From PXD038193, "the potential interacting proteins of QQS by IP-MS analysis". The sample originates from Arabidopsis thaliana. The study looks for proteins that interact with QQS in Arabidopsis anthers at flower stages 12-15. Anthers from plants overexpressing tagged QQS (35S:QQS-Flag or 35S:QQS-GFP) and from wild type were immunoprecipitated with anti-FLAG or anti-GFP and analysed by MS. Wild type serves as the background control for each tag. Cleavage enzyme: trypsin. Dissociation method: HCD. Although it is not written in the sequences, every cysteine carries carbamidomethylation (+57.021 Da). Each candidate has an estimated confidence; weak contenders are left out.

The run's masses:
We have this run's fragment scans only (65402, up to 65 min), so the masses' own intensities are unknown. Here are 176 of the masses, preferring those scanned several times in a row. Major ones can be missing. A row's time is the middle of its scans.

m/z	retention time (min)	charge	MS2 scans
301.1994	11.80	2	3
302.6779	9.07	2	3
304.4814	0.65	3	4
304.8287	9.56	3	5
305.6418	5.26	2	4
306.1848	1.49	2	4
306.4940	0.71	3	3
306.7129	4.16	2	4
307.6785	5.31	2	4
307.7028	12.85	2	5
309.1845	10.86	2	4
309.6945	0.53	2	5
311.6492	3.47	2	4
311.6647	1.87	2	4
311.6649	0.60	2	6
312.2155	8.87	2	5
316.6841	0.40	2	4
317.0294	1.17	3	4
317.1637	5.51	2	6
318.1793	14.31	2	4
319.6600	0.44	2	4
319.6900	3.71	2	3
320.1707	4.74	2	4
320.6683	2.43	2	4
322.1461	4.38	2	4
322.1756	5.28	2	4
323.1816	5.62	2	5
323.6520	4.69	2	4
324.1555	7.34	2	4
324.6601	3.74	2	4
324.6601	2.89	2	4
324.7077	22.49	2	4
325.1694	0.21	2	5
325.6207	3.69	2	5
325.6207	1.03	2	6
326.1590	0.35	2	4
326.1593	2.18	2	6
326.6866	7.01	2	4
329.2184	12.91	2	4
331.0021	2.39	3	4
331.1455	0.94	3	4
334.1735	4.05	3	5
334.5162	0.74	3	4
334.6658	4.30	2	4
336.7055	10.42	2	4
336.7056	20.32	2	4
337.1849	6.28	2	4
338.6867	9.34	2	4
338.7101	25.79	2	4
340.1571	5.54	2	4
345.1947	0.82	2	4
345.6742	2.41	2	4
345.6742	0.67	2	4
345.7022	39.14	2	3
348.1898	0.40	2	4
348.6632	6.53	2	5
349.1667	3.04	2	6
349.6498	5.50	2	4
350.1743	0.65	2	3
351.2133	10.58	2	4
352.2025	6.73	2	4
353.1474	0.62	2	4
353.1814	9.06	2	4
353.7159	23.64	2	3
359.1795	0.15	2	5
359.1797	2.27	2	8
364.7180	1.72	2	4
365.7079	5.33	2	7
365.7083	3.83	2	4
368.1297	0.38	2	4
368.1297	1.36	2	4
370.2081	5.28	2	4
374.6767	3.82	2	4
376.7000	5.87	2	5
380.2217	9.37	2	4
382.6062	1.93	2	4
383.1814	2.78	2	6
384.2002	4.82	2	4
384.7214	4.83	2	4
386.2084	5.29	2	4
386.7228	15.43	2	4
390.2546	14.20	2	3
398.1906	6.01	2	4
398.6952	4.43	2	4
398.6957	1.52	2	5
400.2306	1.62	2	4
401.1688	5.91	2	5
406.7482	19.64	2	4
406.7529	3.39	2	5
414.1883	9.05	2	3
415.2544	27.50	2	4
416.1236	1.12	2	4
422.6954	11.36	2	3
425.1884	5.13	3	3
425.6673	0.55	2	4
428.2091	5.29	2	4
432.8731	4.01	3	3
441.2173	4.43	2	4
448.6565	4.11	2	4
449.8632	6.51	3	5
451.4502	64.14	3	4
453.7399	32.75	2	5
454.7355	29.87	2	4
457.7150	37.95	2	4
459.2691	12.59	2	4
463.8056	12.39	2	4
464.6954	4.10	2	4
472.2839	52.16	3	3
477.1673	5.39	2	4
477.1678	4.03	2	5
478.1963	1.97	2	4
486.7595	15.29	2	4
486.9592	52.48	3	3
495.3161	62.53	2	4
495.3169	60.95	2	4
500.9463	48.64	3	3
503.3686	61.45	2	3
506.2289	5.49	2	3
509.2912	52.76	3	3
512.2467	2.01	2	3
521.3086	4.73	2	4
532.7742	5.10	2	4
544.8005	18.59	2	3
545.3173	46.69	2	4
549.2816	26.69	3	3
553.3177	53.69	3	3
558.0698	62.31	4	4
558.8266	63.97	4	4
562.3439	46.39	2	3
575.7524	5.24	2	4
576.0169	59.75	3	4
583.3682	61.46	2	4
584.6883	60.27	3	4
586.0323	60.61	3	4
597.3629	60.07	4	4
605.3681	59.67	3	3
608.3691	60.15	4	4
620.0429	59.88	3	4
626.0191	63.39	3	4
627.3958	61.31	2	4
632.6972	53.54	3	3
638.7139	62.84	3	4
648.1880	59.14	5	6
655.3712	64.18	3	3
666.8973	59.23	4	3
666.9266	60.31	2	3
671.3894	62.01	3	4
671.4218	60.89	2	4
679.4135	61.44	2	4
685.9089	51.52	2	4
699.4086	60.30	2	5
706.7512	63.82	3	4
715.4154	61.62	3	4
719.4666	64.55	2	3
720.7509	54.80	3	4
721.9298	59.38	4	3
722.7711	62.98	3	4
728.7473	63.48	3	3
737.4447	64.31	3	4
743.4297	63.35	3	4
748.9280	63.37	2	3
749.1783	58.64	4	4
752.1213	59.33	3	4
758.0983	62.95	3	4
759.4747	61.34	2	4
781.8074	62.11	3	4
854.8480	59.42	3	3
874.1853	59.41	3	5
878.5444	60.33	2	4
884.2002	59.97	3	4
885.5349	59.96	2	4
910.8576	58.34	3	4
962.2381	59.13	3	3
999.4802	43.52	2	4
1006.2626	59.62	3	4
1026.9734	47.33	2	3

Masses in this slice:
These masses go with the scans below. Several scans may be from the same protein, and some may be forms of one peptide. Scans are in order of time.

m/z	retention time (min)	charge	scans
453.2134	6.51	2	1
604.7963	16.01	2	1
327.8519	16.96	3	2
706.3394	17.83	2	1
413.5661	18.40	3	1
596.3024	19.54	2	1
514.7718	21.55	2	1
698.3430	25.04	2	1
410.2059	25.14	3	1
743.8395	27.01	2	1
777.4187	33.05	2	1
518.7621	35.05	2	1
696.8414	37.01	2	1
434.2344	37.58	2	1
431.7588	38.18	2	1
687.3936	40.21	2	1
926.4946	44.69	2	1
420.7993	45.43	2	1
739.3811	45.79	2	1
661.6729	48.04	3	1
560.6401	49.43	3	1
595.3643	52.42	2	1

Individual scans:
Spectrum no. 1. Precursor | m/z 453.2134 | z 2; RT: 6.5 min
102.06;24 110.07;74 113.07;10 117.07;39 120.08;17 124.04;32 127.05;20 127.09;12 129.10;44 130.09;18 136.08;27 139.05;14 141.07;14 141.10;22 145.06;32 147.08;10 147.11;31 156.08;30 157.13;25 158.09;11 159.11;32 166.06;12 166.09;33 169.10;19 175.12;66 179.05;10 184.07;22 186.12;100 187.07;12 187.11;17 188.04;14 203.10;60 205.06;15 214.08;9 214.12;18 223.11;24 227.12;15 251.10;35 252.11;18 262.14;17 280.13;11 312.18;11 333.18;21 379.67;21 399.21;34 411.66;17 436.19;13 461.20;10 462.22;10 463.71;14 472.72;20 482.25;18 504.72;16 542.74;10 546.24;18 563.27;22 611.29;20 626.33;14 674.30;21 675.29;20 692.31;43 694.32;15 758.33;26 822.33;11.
Possible sequences: {"NVETEADK": "firm"}
Source protein: ATP synthase subunit b, chloroplastic (atpF, P56759)
Peak identities: E immonium 102.06, y1-H2O 129.10, y1-NH3 130.09, y1 147.11, a2 186.12, b2 214.12, y2 262.14, y3 333.18, y4 462.22, y5-NH3 546.24, y5 563.27, y6-H2O 674.30, y6-NH3 675.29, y6 692.31

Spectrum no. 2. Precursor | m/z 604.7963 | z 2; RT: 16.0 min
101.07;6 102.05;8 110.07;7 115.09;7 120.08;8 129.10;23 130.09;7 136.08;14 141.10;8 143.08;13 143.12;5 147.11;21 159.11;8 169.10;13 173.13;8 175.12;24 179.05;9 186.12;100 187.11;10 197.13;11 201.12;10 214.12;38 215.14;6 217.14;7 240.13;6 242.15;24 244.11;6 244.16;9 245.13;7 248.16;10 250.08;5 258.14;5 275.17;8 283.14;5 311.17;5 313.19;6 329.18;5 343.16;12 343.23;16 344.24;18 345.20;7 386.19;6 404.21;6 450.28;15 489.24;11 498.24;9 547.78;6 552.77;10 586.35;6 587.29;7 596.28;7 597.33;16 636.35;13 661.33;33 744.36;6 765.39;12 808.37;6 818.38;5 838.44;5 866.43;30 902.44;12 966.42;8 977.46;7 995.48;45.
Relative to scan 1, this peptide measures about 303.17 Da heavier. Recurring here: scan 1's b2. Shifted by that mass: scan 1's y1 to 450.28 (y3 here), y3 to 636.35 (y5 here), y4 to 765.39 (y6 here), y5 to 866.43 (y7 here), y6 to 995.48 (y8 here).
Possible sequences: {"NVETEADKFR": "firm"}
Source protein: ATP synthase subunit b, chloroplastic (atpF, P56759)
Peak identities: E immonium 102.05, F immonium 120.08, y1 175.12, a2 186.12, b2 214.12, b3 343.16, y3 450.28, y8-H2O²⁺ 489.24, y8²⁺ 498.24, y9²⁺ 547.78, precursor-NH3²⁺ 596.28, y5 636.35, y6 765.39, y7 866.43, y8-H2O 977.46, y8 995.48

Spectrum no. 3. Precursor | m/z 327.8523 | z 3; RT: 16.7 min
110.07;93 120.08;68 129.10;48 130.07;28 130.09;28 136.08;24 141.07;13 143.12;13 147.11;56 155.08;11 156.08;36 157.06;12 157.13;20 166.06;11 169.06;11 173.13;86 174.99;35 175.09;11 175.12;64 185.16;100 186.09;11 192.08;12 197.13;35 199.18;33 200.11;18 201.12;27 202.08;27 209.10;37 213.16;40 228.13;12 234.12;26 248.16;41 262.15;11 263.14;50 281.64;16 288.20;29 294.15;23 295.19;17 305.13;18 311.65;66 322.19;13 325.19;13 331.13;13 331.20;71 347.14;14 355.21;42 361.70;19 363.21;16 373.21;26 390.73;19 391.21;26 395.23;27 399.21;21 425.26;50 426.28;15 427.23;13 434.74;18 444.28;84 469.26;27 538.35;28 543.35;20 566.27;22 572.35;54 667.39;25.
Possible sequences: {"LSNELHLR": "good"}
Source protein: ATP synthase subunit b, chloroplastic (atpF, P56759)
Peak identities: H immonium 110.07, a2 173.13, y1 175.12, b2 201.12, y2 288.20, y5-H2O²⁺ 325.19, y6²⁺ 391.21, y3 425.26, y7²⁺ 434.74, y4 538.35, y5 667.39

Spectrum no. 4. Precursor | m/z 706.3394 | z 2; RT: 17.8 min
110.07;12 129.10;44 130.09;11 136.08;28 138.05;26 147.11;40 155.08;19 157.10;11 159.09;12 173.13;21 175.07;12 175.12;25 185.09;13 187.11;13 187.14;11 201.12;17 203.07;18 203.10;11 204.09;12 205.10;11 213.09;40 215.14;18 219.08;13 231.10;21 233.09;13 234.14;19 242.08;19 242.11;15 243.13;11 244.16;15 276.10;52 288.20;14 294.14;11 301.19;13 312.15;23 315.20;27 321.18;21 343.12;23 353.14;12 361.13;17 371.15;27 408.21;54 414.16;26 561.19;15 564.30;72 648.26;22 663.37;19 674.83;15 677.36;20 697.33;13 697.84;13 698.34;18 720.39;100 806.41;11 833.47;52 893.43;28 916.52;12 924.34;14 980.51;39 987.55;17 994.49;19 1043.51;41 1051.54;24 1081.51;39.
Possible sequences: {"DSGTAM(+15.99)LGVGVSSSK": "firm"}
Source protein: Cell division protein FtsZ homolog 1, chloroplastic (FTSZ1, Q42545)
Peak identities: y1-H2O 129.10, y1-NH3 130.09, y1 147.11, GV internal 157.10, a2 175.07, VS internal 187.11, b2 203.07, AM(+15.99) internal 219.08, y2 234.14, b3-H2O 242.08, y3 321.18, b4 361.13, y4 408.21, b5-H2O 414.16, b6-H2O 561.19, y6 564.30, y7 663.37, precursor-H2O²⁺ 697.33, y8 720.39, y9 833.47, y10 980.51, y11-CH4SO 987.55, y11 1051.54

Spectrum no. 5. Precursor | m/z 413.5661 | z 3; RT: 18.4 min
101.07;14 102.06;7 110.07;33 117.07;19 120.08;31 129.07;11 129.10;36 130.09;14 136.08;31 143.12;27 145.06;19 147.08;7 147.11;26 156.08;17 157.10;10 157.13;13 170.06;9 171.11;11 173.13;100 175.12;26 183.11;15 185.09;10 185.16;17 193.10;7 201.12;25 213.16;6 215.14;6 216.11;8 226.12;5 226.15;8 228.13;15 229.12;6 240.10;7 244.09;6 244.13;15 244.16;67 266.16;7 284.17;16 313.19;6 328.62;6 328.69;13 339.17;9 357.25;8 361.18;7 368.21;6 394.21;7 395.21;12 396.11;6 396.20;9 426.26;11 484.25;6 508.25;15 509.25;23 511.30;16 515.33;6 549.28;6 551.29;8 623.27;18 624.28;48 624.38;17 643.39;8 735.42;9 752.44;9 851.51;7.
Possible sequences: {"GSSGVVQLVQHK": "firm"}
Source protein: Mitogen-activated protein kinase kinase 2 (MKK2, Q9S7U9)
Peak identities: Q immonium 101.07, H immonium 110.07, a2 117.07, y1-H2O 129.10, y1-NH3 130.09, b2 145.06, y1 147.11, SGV-H2O internal 226.12, SGV internal 244.13, y2-H2O 266.16, y2 284.17, y6-NH3²⁺ 368.21, y3-NH3 395.21, y7²⁺ 426.26, y4 511.30, y5 624.38, y6-NH3 735.42, y6 752.44, y7 851.51

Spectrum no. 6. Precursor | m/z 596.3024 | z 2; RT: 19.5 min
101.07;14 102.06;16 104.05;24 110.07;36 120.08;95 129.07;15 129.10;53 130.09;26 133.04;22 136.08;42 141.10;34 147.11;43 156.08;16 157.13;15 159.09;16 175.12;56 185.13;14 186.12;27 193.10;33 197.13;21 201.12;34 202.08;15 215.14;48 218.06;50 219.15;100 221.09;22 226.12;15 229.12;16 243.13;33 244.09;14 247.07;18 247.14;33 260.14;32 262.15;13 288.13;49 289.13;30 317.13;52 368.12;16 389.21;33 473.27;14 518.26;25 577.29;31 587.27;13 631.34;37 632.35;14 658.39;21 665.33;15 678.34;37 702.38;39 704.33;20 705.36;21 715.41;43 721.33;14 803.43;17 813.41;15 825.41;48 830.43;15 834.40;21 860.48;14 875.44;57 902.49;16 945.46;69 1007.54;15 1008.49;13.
Possible sequences: {"VFDQALEGGGAK": "firm"}
Source protein: Protein kinase domain-containing protein (At3g24190, A0A384KHA5)
Peak identities: Q immonium 101.07, E immonium 102.06, F immonium 120.08, y1-H2O 129.10, y1-NH3 130.09, y1 147.11, y2-NH3 201.12, a2 219.15, EGG internal 244.09, b2 247.14, y5 389.21, y6 518.26, y7 631.34, y8 702.38, y9-NH3 813.41, y9 830.43, y10 945.46
Likely also present: GYM(+15.99)FTTTAER, charge 2, m/z 596.77; its peaks: y1 175.12, b2 221.09, b3 368.12, y5 577.29, y6 678.34, y7 825.41

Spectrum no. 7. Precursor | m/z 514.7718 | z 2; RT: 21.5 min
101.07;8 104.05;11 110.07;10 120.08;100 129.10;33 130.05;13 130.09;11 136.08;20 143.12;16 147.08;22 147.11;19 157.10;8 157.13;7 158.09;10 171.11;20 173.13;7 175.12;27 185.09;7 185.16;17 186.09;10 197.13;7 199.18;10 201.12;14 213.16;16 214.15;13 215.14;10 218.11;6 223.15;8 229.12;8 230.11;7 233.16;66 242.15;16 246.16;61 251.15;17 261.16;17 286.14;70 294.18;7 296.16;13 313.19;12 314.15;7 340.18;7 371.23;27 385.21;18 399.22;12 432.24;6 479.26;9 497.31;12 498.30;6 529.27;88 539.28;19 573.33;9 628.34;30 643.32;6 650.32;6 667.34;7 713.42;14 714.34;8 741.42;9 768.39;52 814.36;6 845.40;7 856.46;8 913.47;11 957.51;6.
Possible sequences: {"FLTQSGTFK": "firm"}
Source protein: Mitogen-activated protein kinase kinase 2 (MKK2, Q9S7U9) (or a close relative)
Peak identities: Q immonium 101.07, F immonium 120.08, y1-H2O 129.10, y1-NH3 130.09, y1 147.11, y4-NH3²⁺ 218.11, a2 233.16, b2 261.16, y2 294.18, y5 539.28, y6-NH3 650.32, y6 667.34, y7 768.39

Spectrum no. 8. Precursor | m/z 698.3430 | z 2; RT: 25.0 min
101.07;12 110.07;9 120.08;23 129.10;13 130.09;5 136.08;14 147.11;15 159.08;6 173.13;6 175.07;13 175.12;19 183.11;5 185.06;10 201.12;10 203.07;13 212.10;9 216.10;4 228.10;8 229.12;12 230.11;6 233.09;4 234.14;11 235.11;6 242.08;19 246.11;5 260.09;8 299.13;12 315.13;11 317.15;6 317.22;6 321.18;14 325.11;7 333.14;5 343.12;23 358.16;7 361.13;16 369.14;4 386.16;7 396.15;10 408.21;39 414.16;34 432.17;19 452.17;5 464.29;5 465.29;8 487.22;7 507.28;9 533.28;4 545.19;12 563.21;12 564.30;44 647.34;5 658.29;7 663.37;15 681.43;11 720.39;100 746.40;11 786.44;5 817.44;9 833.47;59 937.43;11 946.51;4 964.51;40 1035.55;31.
Relative to scan 4, this peptide measures about 15.99 Da lighter. The peaks in common include that scan's y1, y2, y3, y4, y6, y7, y8 and y9. Shifted by that mass: scan 4's y10 to 964.51, y11 to 1035.55.
Possible sequences: {"DSGTAMLGVGVSSSK": "firm"}
Source protein: Cell division protein FtsZ homolog 1, chloroplastic (FTSZ1, Q42545)
Peak identities: y1-H2O 129.10, y1-NH3 130.09, y1 147.11, GT internal 159.08, a2 175.07, b2-H2O 185.06, b2 203.07, GTA-H2O internal 212.10, SGT-H2O internal 228.10, GTA internal 230.11, y2 234.14, b3-H2O 242.08, SGT internal 246.11, b3 260.09, SGTA internal 317.15, y3 321.18, a4 333.14, b4-H2O 343.12, b4 361.13, y4 408.21, b5-H2O 414.16, b5 432.17, y5 507.28, b6 563.21, y6 564.30, b7-H2O 658.29, y7 663.37, y8 720.39, y9 833.47, y10 964.51, y11 1035.55

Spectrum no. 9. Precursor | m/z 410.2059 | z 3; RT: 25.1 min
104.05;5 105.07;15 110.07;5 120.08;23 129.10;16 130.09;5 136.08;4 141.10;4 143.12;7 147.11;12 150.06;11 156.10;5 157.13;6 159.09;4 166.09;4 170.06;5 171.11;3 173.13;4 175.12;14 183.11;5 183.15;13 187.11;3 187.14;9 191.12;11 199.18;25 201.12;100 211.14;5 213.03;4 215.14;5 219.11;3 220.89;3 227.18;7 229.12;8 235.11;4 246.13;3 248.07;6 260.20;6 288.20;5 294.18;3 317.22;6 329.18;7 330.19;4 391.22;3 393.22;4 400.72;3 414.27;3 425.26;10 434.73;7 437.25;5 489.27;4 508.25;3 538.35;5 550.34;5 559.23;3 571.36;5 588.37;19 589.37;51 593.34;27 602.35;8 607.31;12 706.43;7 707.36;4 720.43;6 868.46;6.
Compared with scan 3, this peptide measures about 247.06 Da heavier. The peaks in common include scan 3's y1, y2, y3, y4, y6²⁺ and y7²⁺.
Possible sequences: {"SCLSNELHLR": "good"}
Source protein: ATP synthase subunit b, chloroplastic (atpF, P56759)
Peak identities: H immonium 110.07, y1 175.12, b2 248.07, y2 288.20, y6²⁺ 391.22, y3 425.26, y7²⁺ 434.73, y4 538.35, y7 868.46

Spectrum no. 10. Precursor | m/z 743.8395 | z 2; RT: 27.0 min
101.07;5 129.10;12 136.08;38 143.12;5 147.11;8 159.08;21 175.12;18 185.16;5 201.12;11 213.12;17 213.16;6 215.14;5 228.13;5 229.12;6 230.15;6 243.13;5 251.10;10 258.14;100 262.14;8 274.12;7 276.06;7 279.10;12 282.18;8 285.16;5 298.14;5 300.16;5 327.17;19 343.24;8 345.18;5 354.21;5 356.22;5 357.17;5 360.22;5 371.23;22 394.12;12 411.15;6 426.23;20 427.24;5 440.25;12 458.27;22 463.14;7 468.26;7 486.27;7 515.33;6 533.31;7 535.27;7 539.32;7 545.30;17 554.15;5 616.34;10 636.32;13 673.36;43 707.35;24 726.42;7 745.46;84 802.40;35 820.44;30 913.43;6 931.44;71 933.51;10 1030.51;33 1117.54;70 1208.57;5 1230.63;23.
Possible sequences: {"YDDCILATSSVDK": "firm"}
Source protein: Peroxisome biogenesis protein 7 (PEX7, Q9XF57)
Peak identities: y1-H2O 129.10, Y immonium 136.08, y1 147.11, a2 251.10, y2 262.14, b2 279.10, y7-H2O²⁺ 345.18, b3 394.12, y5 535.27, b4 554.15, y6 636.32, y7 707.35, y8 820.44, y11 1208.57
Likely also present: TGVLSVEEGASSPVR, charge 2, m/z 744.39; its peaks: b2 159.08, y1 175.12, b3 258.14, y4 458.27, y5 545.30, y6 616.34, y7 673.36, y8 802.40, y9 931.44, y10 1030.51, y11 1117.54, y12 1230.63

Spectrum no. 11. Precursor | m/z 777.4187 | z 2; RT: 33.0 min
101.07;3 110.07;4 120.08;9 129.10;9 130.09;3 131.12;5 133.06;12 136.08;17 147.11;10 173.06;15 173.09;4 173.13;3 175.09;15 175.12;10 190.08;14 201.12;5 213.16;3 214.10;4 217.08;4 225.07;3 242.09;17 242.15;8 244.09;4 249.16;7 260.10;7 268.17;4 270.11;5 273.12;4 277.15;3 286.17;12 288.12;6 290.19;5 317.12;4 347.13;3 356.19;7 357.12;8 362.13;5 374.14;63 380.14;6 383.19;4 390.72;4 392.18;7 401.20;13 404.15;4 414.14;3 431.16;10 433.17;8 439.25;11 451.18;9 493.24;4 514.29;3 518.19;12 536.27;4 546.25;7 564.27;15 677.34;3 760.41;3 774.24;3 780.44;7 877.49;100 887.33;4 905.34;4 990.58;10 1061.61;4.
Possible sequences: {"IYDTALPPPSNPIR": "firm"}
Source protein: Peroxisome biogenesis protein 7 (PEX7, Q9XF57)
Peak identities: Y immonium 136.08, y1 175.12, a2 249.16, TAL-H2O internal 268.17, DTA-H2O internal 270.11, b2 277.15, TAL internal 286.17, DTA internal 288.12, YDT-H2O internal 362.13, YDT internal 380.14, y7²⁺ 390.72, b3 392.18, DTAL internal 401.20, y8²⁺ 439.25, YDTA internal 451.18, PPPSN internal 493.24, a5 536.27, b5-H2O 546.25, b5 564.27, b6 677.34, y7 780.44, y8 877.49, y9 990.58, y10 1061.61

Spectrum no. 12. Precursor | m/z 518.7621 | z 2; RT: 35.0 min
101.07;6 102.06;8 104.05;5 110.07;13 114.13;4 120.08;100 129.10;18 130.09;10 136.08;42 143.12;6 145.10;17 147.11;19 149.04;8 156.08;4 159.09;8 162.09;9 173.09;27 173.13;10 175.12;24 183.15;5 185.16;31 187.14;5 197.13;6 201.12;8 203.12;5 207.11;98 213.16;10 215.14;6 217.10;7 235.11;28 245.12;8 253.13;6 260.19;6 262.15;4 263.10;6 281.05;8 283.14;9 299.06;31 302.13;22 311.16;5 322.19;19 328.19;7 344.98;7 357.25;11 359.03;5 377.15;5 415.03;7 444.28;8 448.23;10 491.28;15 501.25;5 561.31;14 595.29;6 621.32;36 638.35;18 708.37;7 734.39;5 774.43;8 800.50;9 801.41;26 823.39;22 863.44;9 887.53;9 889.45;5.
Possible sequences: {"FDNVLWSR": "firm"}
Source protein: ZFYVE26-like TPR repeats domain-containing protein (C24_LOCUS8816, A0A5S9X165)
Peak identities: F immonium 120.08, W immonium 159.09, y1 175.12, a2 235.11, y2-NH3 245.12, y2 262.15, b2 263.10, y5-NH3²⁺ 322.19, b3 377.15, y3 448.23, y4 561.31, y6 774.43, y7 889.45

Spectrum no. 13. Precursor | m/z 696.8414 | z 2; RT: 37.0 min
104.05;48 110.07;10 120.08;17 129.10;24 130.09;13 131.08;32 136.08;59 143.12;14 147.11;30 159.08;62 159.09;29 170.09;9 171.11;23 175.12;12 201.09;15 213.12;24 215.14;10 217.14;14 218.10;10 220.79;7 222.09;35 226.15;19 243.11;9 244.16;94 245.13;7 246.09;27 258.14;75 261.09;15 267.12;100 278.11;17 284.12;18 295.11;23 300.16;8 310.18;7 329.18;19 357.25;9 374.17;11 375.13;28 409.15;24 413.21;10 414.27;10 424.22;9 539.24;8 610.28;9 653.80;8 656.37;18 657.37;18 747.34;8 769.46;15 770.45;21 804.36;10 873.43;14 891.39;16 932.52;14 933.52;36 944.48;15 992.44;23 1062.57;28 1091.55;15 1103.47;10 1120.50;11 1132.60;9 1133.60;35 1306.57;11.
Possible sequences: {"DSVFADDNIQLR": "good"}
Source protein: Protein kinase domain-containing protein (At3g24190, A0A384KHA5)
Peak identities: F immonium 120.08, y1 175.12, b3-H2O 284.12, y7 873.43, y8 944.48, y9 1091.55
Likely also present: SAVAEYLNQGLPK, charge 2, m/z 695.37; its peaks: y1 147.11, b2 159.08, y2 244.16, b3 258.14, b4 329.18, y3 357.25, y4 414.27, y6 656.37, y7 769.46, y8 932.52, y10 1132.60

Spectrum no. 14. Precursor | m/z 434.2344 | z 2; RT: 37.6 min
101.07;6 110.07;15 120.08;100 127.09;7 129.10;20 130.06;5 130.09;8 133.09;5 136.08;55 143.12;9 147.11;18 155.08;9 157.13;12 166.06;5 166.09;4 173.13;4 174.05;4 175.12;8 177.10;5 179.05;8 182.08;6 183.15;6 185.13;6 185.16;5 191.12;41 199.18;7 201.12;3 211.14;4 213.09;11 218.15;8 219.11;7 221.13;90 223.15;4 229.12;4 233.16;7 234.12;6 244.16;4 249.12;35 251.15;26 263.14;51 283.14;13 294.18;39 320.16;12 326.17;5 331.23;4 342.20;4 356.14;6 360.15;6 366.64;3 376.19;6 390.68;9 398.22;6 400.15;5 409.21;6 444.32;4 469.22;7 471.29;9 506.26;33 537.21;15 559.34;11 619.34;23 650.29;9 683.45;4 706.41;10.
Possible sequences: {"TFLPDFK": "firm"}
Source protein: At5g11330 (At5g11330, Q9LFM4)
Peak identities: F immonium 120.08, y1-H2O 129.10, y1-NH3 130.09, y1 147.11, a2 221.13, b2 249.12, y2 294.18, LPD internal 326.17, PDF internal 360.15, y3 409.21, y4 506.26, y5 619.34

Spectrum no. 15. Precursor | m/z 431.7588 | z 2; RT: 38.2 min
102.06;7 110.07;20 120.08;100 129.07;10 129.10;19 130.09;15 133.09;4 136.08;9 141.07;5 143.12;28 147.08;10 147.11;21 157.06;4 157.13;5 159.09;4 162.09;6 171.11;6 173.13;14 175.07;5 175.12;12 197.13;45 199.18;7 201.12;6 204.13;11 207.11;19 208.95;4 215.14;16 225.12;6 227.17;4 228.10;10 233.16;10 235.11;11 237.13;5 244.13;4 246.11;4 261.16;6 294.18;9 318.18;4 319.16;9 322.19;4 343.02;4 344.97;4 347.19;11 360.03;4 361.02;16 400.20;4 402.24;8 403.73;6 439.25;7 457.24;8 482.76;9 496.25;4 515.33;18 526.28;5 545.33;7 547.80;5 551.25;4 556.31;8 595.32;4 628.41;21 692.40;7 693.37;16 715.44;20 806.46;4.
Possible sequences: {"FSLLQVR": "firm"}
Source protein: Phosphoinositide phosphatase SAC8 (SAC8, Q96328)
Peak identities: F immonium 120.08, y1 175.12, a2 207.11, b2 235.11, y3 402.24, y4 515.33, y5 628.41, y6 715.44

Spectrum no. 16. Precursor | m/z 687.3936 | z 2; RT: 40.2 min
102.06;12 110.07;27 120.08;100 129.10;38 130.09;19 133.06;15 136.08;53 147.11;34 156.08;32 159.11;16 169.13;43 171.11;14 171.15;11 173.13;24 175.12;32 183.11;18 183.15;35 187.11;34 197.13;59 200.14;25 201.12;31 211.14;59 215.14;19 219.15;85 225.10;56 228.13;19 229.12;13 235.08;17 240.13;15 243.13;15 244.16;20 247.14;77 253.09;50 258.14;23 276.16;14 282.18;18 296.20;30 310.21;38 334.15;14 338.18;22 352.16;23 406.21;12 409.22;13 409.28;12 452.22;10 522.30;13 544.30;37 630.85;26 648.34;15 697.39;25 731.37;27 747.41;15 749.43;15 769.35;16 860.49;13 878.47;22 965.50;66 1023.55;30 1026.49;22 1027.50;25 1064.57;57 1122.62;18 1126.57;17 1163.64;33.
Possible sequences: {"LPVVSEQVLYAR": "firm"}
Source protein: At5g11330 (At5g11330, Q9LFM4)
Peak identities: E immonium 102.06, Y immonium 136.08, y1 175.12, a2 183.15, b2 211.14, PVV internal 296.20, b3 310.21, y3 409.22, b4 409.28, y4 522.30, y11²⁺ 630.85, y6 749.43, y7 878.47, y8 965.50, y9 1064.57, y10 1163.64

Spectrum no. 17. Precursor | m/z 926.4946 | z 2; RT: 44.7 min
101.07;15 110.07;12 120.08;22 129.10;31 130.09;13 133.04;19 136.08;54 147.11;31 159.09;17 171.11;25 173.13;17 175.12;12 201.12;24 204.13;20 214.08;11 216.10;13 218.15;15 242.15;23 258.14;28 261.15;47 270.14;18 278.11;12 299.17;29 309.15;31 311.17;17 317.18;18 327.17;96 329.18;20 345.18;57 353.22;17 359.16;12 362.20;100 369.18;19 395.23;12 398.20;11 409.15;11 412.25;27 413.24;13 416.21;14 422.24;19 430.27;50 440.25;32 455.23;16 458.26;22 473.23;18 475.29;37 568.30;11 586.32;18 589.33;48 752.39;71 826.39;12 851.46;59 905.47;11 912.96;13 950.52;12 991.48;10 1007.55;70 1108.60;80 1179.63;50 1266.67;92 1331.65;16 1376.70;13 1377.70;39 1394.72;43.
Possible sequences: {"IGSSIQSATGVVYNITGGK": "firm"}
Source protein: Cell division protein FtsZ homolog 1, chloroplastic (FTSZ1, Q42545)
Peak identities: Q immonium 101.07, y1-H2O 129.10, y1-NH3 130.09, Y immonium 136.08, y1 147.11, b2 171.11, SI-CO internal 173.13, SI internal 201.12, y2 204.13, QS internal 216.10, IQ internal 242.15, b3 258.14, y3 261.15, YN internal 278.11, SIQ-H2O internal 311.17, a4 317.18, b4-H2O 327.17, SIQ internal 329.18, b4 345.18, y4 362.20, SSIQ internal 416.21, a5 430.27, b5-H2O 440.25, b5 458.26, y5 475.29, b6-H2O 568.30, b6 586.32, y6 589.33, y7 752.39, y8 851.46, y9 950.52, y10 1007.55, y11 1108.60, y12 1179.63, y13 1266.67, y14-H2O 1376.70, b14 1377.70, y14 1394.72

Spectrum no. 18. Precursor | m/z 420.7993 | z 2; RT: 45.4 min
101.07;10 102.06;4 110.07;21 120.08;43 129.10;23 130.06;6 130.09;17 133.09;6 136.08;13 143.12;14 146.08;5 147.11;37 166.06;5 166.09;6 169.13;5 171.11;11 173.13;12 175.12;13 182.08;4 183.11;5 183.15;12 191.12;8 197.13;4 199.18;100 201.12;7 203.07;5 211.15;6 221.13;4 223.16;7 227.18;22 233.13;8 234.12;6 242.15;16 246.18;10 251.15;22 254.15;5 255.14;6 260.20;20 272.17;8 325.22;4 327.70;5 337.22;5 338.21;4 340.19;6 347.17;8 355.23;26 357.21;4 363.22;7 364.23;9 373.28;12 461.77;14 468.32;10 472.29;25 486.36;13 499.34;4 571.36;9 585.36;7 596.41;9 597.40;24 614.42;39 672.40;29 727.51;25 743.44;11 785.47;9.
Possible sequences: {"LLQLLIK": "good", "LLQLLLK": "speculative"}
The I/L forms fit the peaks equally well.
Source protein: ZFYVE26-like TPR repeats domain-containing protein (C24_LOCUS8816, A0A5S9X165)
Peak identities, taking the likeliest candidate: Q immonium 101.07, y1-H2O 129.10, y1-NH3 130.09, y1 147.11, a2 199.18, b2 227.18, LQ internal 242.15, y2 260.20, b3-H2O 337.22, b3-NH3 338.21, b3 355.23, y3 373.28, b4 468.32, y4 486.36, y5-NH3 597.40, y5 614.42, y6 727.51

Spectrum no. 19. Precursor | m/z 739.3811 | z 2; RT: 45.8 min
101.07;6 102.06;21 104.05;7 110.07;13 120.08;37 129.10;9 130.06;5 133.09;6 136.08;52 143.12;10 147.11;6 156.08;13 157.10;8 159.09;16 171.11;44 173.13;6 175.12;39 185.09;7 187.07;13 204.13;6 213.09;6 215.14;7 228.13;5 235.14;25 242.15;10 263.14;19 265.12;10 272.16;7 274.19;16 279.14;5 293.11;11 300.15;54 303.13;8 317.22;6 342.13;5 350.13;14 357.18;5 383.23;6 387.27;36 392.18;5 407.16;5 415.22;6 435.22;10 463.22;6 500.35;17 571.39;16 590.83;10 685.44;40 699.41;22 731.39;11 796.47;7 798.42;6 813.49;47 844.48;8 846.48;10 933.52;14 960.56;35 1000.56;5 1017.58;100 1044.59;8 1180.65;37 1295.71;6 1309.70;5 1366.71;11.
Possible sequences: {"STNMSILDAEVLGK": "good"}
Source protein: At5g11330 (At5g11330, Q9LFM4)
Peak identities: E immonium 102.06, M immonium 104.05, y1-H2O 129.10, y1 147.11, y2 204.13, b3 303.13, y3 317.22, y7 731.39, y8 844.48, y10 1044.59

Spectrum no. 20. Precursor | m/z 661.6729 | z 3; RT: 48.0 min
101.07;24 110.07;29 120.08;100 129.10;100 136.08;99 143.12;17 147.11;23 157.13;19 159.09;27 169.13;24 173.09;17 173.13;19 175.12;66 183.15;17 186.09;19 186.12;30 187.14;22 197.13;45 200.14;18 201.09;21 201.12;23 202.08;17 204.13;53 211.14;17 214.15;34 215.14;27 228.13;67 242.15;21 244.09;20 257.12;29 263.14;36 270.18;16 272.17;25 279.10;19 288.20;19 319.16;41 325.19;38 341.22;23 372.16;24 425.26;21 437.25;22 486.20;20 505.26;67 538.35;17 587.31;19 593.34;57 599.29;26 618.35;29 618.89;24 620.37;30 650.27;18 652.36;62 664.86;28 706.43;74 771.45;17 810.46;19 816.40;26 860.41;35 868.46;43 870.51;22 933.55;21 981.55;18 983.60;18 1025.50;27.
Compared with scan 9, this peptide measures about 754.40 Da heavier. Shared peaks include scan 9's y1, y2, y3 and y7.
Possible sequences: {"QGAIGTLNSCLSNELHLR": "good"}
Source protein: ATP synthase subunit b, chloroplastic (atpF, P56759)
Peak identities: a1 101.07, H immonium 110.07, y1 175.12, b2 186.09, b3 257.12, y2 288.20, y3 425.26, y7 868.46, y8 981.55

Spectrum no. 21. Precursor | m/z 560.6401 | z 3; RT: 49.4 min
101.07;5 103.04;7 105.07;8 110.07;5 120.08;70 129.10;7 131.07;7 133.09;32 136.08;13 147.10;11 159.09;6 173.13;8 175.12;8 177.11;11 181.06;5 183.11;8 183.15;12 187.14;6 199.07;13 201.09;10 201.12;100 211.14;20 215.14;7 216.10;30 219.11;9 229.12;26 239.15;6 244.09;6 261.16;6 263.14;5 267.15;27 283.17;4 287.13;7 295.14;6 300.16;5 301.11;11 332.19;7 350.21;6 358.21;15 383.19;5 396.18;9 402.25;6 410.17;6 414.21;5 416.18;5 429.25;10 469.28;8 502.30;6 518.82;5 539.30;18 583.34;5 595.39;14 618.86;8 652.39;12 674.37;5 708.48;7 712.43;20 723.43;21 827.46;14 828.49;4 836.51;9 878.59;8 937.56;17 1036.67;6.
Possible sequences: {"DLSQAEVTLAIHNLR": "firm"}
Source protein: Pentatricopeptide repeat-containing protein At3g15590, mitochondrial (At3g15590, Q9LRP6)
Peak identities: Q immonium 101.07, H immonium 110.07, y1 175.12, a2 201.12, b2 229.12, SQA internal 287.13, AEV internal 300.16, y3 402.25, SQAE internal 416.18, y8²⁺ 469.28, y9²⁺ 518.82, y4 539.30, y10²⁺ 583.34, y11²⁺ 618.86, y5 652.39, y12-NH3²⁺ 674.37, y6 723.43, y7 836.51, y8 937.56

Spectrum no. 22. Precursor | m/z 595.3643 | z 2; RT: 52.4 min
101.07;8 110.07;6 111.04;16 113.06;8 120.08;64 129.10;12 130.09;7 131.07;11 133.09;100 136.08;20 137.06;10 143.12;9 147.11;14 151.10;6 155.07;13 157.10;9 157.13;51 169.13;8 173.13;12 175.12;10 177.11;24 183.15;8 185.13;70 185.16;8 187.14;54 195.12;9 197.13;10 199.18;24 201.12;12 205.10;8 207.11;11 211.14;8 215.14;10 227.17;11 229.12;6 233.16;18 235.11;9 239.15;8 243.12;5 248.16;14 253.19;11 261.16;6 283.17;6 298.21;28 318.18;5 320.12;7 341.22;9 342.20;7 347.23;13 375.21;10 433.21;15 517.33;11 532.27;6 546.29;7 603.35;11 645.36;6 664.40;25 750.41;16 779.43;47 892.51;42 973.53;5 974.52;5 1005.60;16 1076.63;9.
Possible sequences: {"LAILDFGLVTK": "firm"}
Source protein: Protein kinase domain-containing protein (At3g24190, A0A384KHA5)
Peak identities: F immonium 120.08, y1-H2O 129.10, y1-NH3 130.09, y1 147.11, a2 157.13, b2 185.13, y2 248.16, b3 298.21, ILD internal 342.20, y3 347.23, LDFG internal 433.21, y5 517.33, y6 664.40, y7 779.43, y8 892.51, y9 1005.60, y10 1076.63

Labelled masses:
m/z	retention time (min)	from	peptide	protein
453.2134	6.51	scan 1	NVETEADK	atpF
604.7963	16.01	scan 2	NVETEADKFR	atpF
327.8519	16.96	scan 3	LSNELHLR	atpF
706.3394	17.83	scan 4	DSGTAM(+15.99)LGVGVSSSK	FTSZ1
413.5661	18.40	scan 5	GSSGVVQLVQHK	MKK2
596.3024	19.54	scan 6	VFDQALEGGGAK	Protein kinase domain-containing protein (A0A384KHA5)
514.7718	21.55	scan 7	FLTQSGTFK	MKK2 (or a close relative)
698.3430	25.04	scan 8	DSGTAMLGVGVSSSK	FTSZ1
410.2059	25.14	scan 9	SCLSNELHLR	atpF
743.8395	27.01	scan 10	YDDCILATSSVDK	PEX7
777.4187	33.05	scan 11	IYDTALPPPSNPIR	PEX7
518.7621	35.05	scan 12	FDNVLWSR	ZFYVE26-like TPR repeats domain-containing protein (A0A5S9X165)
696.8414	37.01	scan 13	DSVFADDNIQLR	Protein kinase domain-containing protein (A0A384KHA5)
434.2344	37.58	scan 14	TFLPDFK	At5g11330 (Q9LFM4)
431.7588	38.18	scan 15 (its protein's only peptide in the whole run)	FSLLQVR	SAC8 (rests on one peptide)
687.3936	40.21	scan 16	LPVVSEQVLYAR	At5g11330 (Q9LFM4)
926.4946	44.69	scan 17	IGSSIQSATGVVYNITGGK	FTSZ1
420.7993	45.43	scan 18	LLQLLIK	ZFYVE26-like TPR repeats domain-containing protein (A0A5S9X165)
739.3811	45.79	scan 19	STNMSILDAEVLGK	At5g11330 (Q9LFM4)
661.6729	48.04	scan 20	QGAIGTLNSCLSNELHLR	atpF
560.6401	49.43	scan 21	DLSQAEVTLAIHNLR	At3g15590
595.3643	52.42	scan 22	LAILDFGLVTK	Protein kinase domain-containing protein (A0A384KHA5)

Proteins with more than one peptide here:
- Scans 1, 2, 3, 9 and 20: 5 peptides of ATP synthase subunit b, chloroplastic (atpF, P56759). These scans cover residues 87-96 and 150-167 of its 184 residues.
- Scans 4, 8 and 17: 2 peptides of Cell division protein FtsZ homolog 1, chloroplastic (FTSZ1, Q42545). These scans cover residues 282-296 and 312-330 of its 433 residues.
- Scans 5 and 7: 2 peptides of Mitogen-activated protein kinase kinase 2 (MKK2, Q9S7U9). These scans cover residues 25-33 and 79-90 of its 363 residues. 1 of the peptides could also come from a close relative.
- Scans 6, 13 and 22: 3 peptides of Protein kinase domain-containing protein (At3g24190, A0A384KHA5). These scans cover residues 115-126, 433-443 and 493-504 of its 793 residues.
- Scans 10 and 11: 2 peptides of Peroxisome biogenesis protein 7 (PEX7, Q9XF57). These scans cover residues 87-100 and 203-215 of its 317 residues.
- Scans 12 and 18: 2 peptides of ZFYVE26-like TPR repeats domain-containing protein (C24_LOCUS8816, A0A5S9X165). These scans cover residues 53-60 and 1372-1378 of its 2487 residues.
- Scans 14, 16 and 19: 3 peptides of At5g11330 (At5g11330, Q9LFM4). These scans cover residues 175-181, 327-340 and 362-373 of its 408 residues.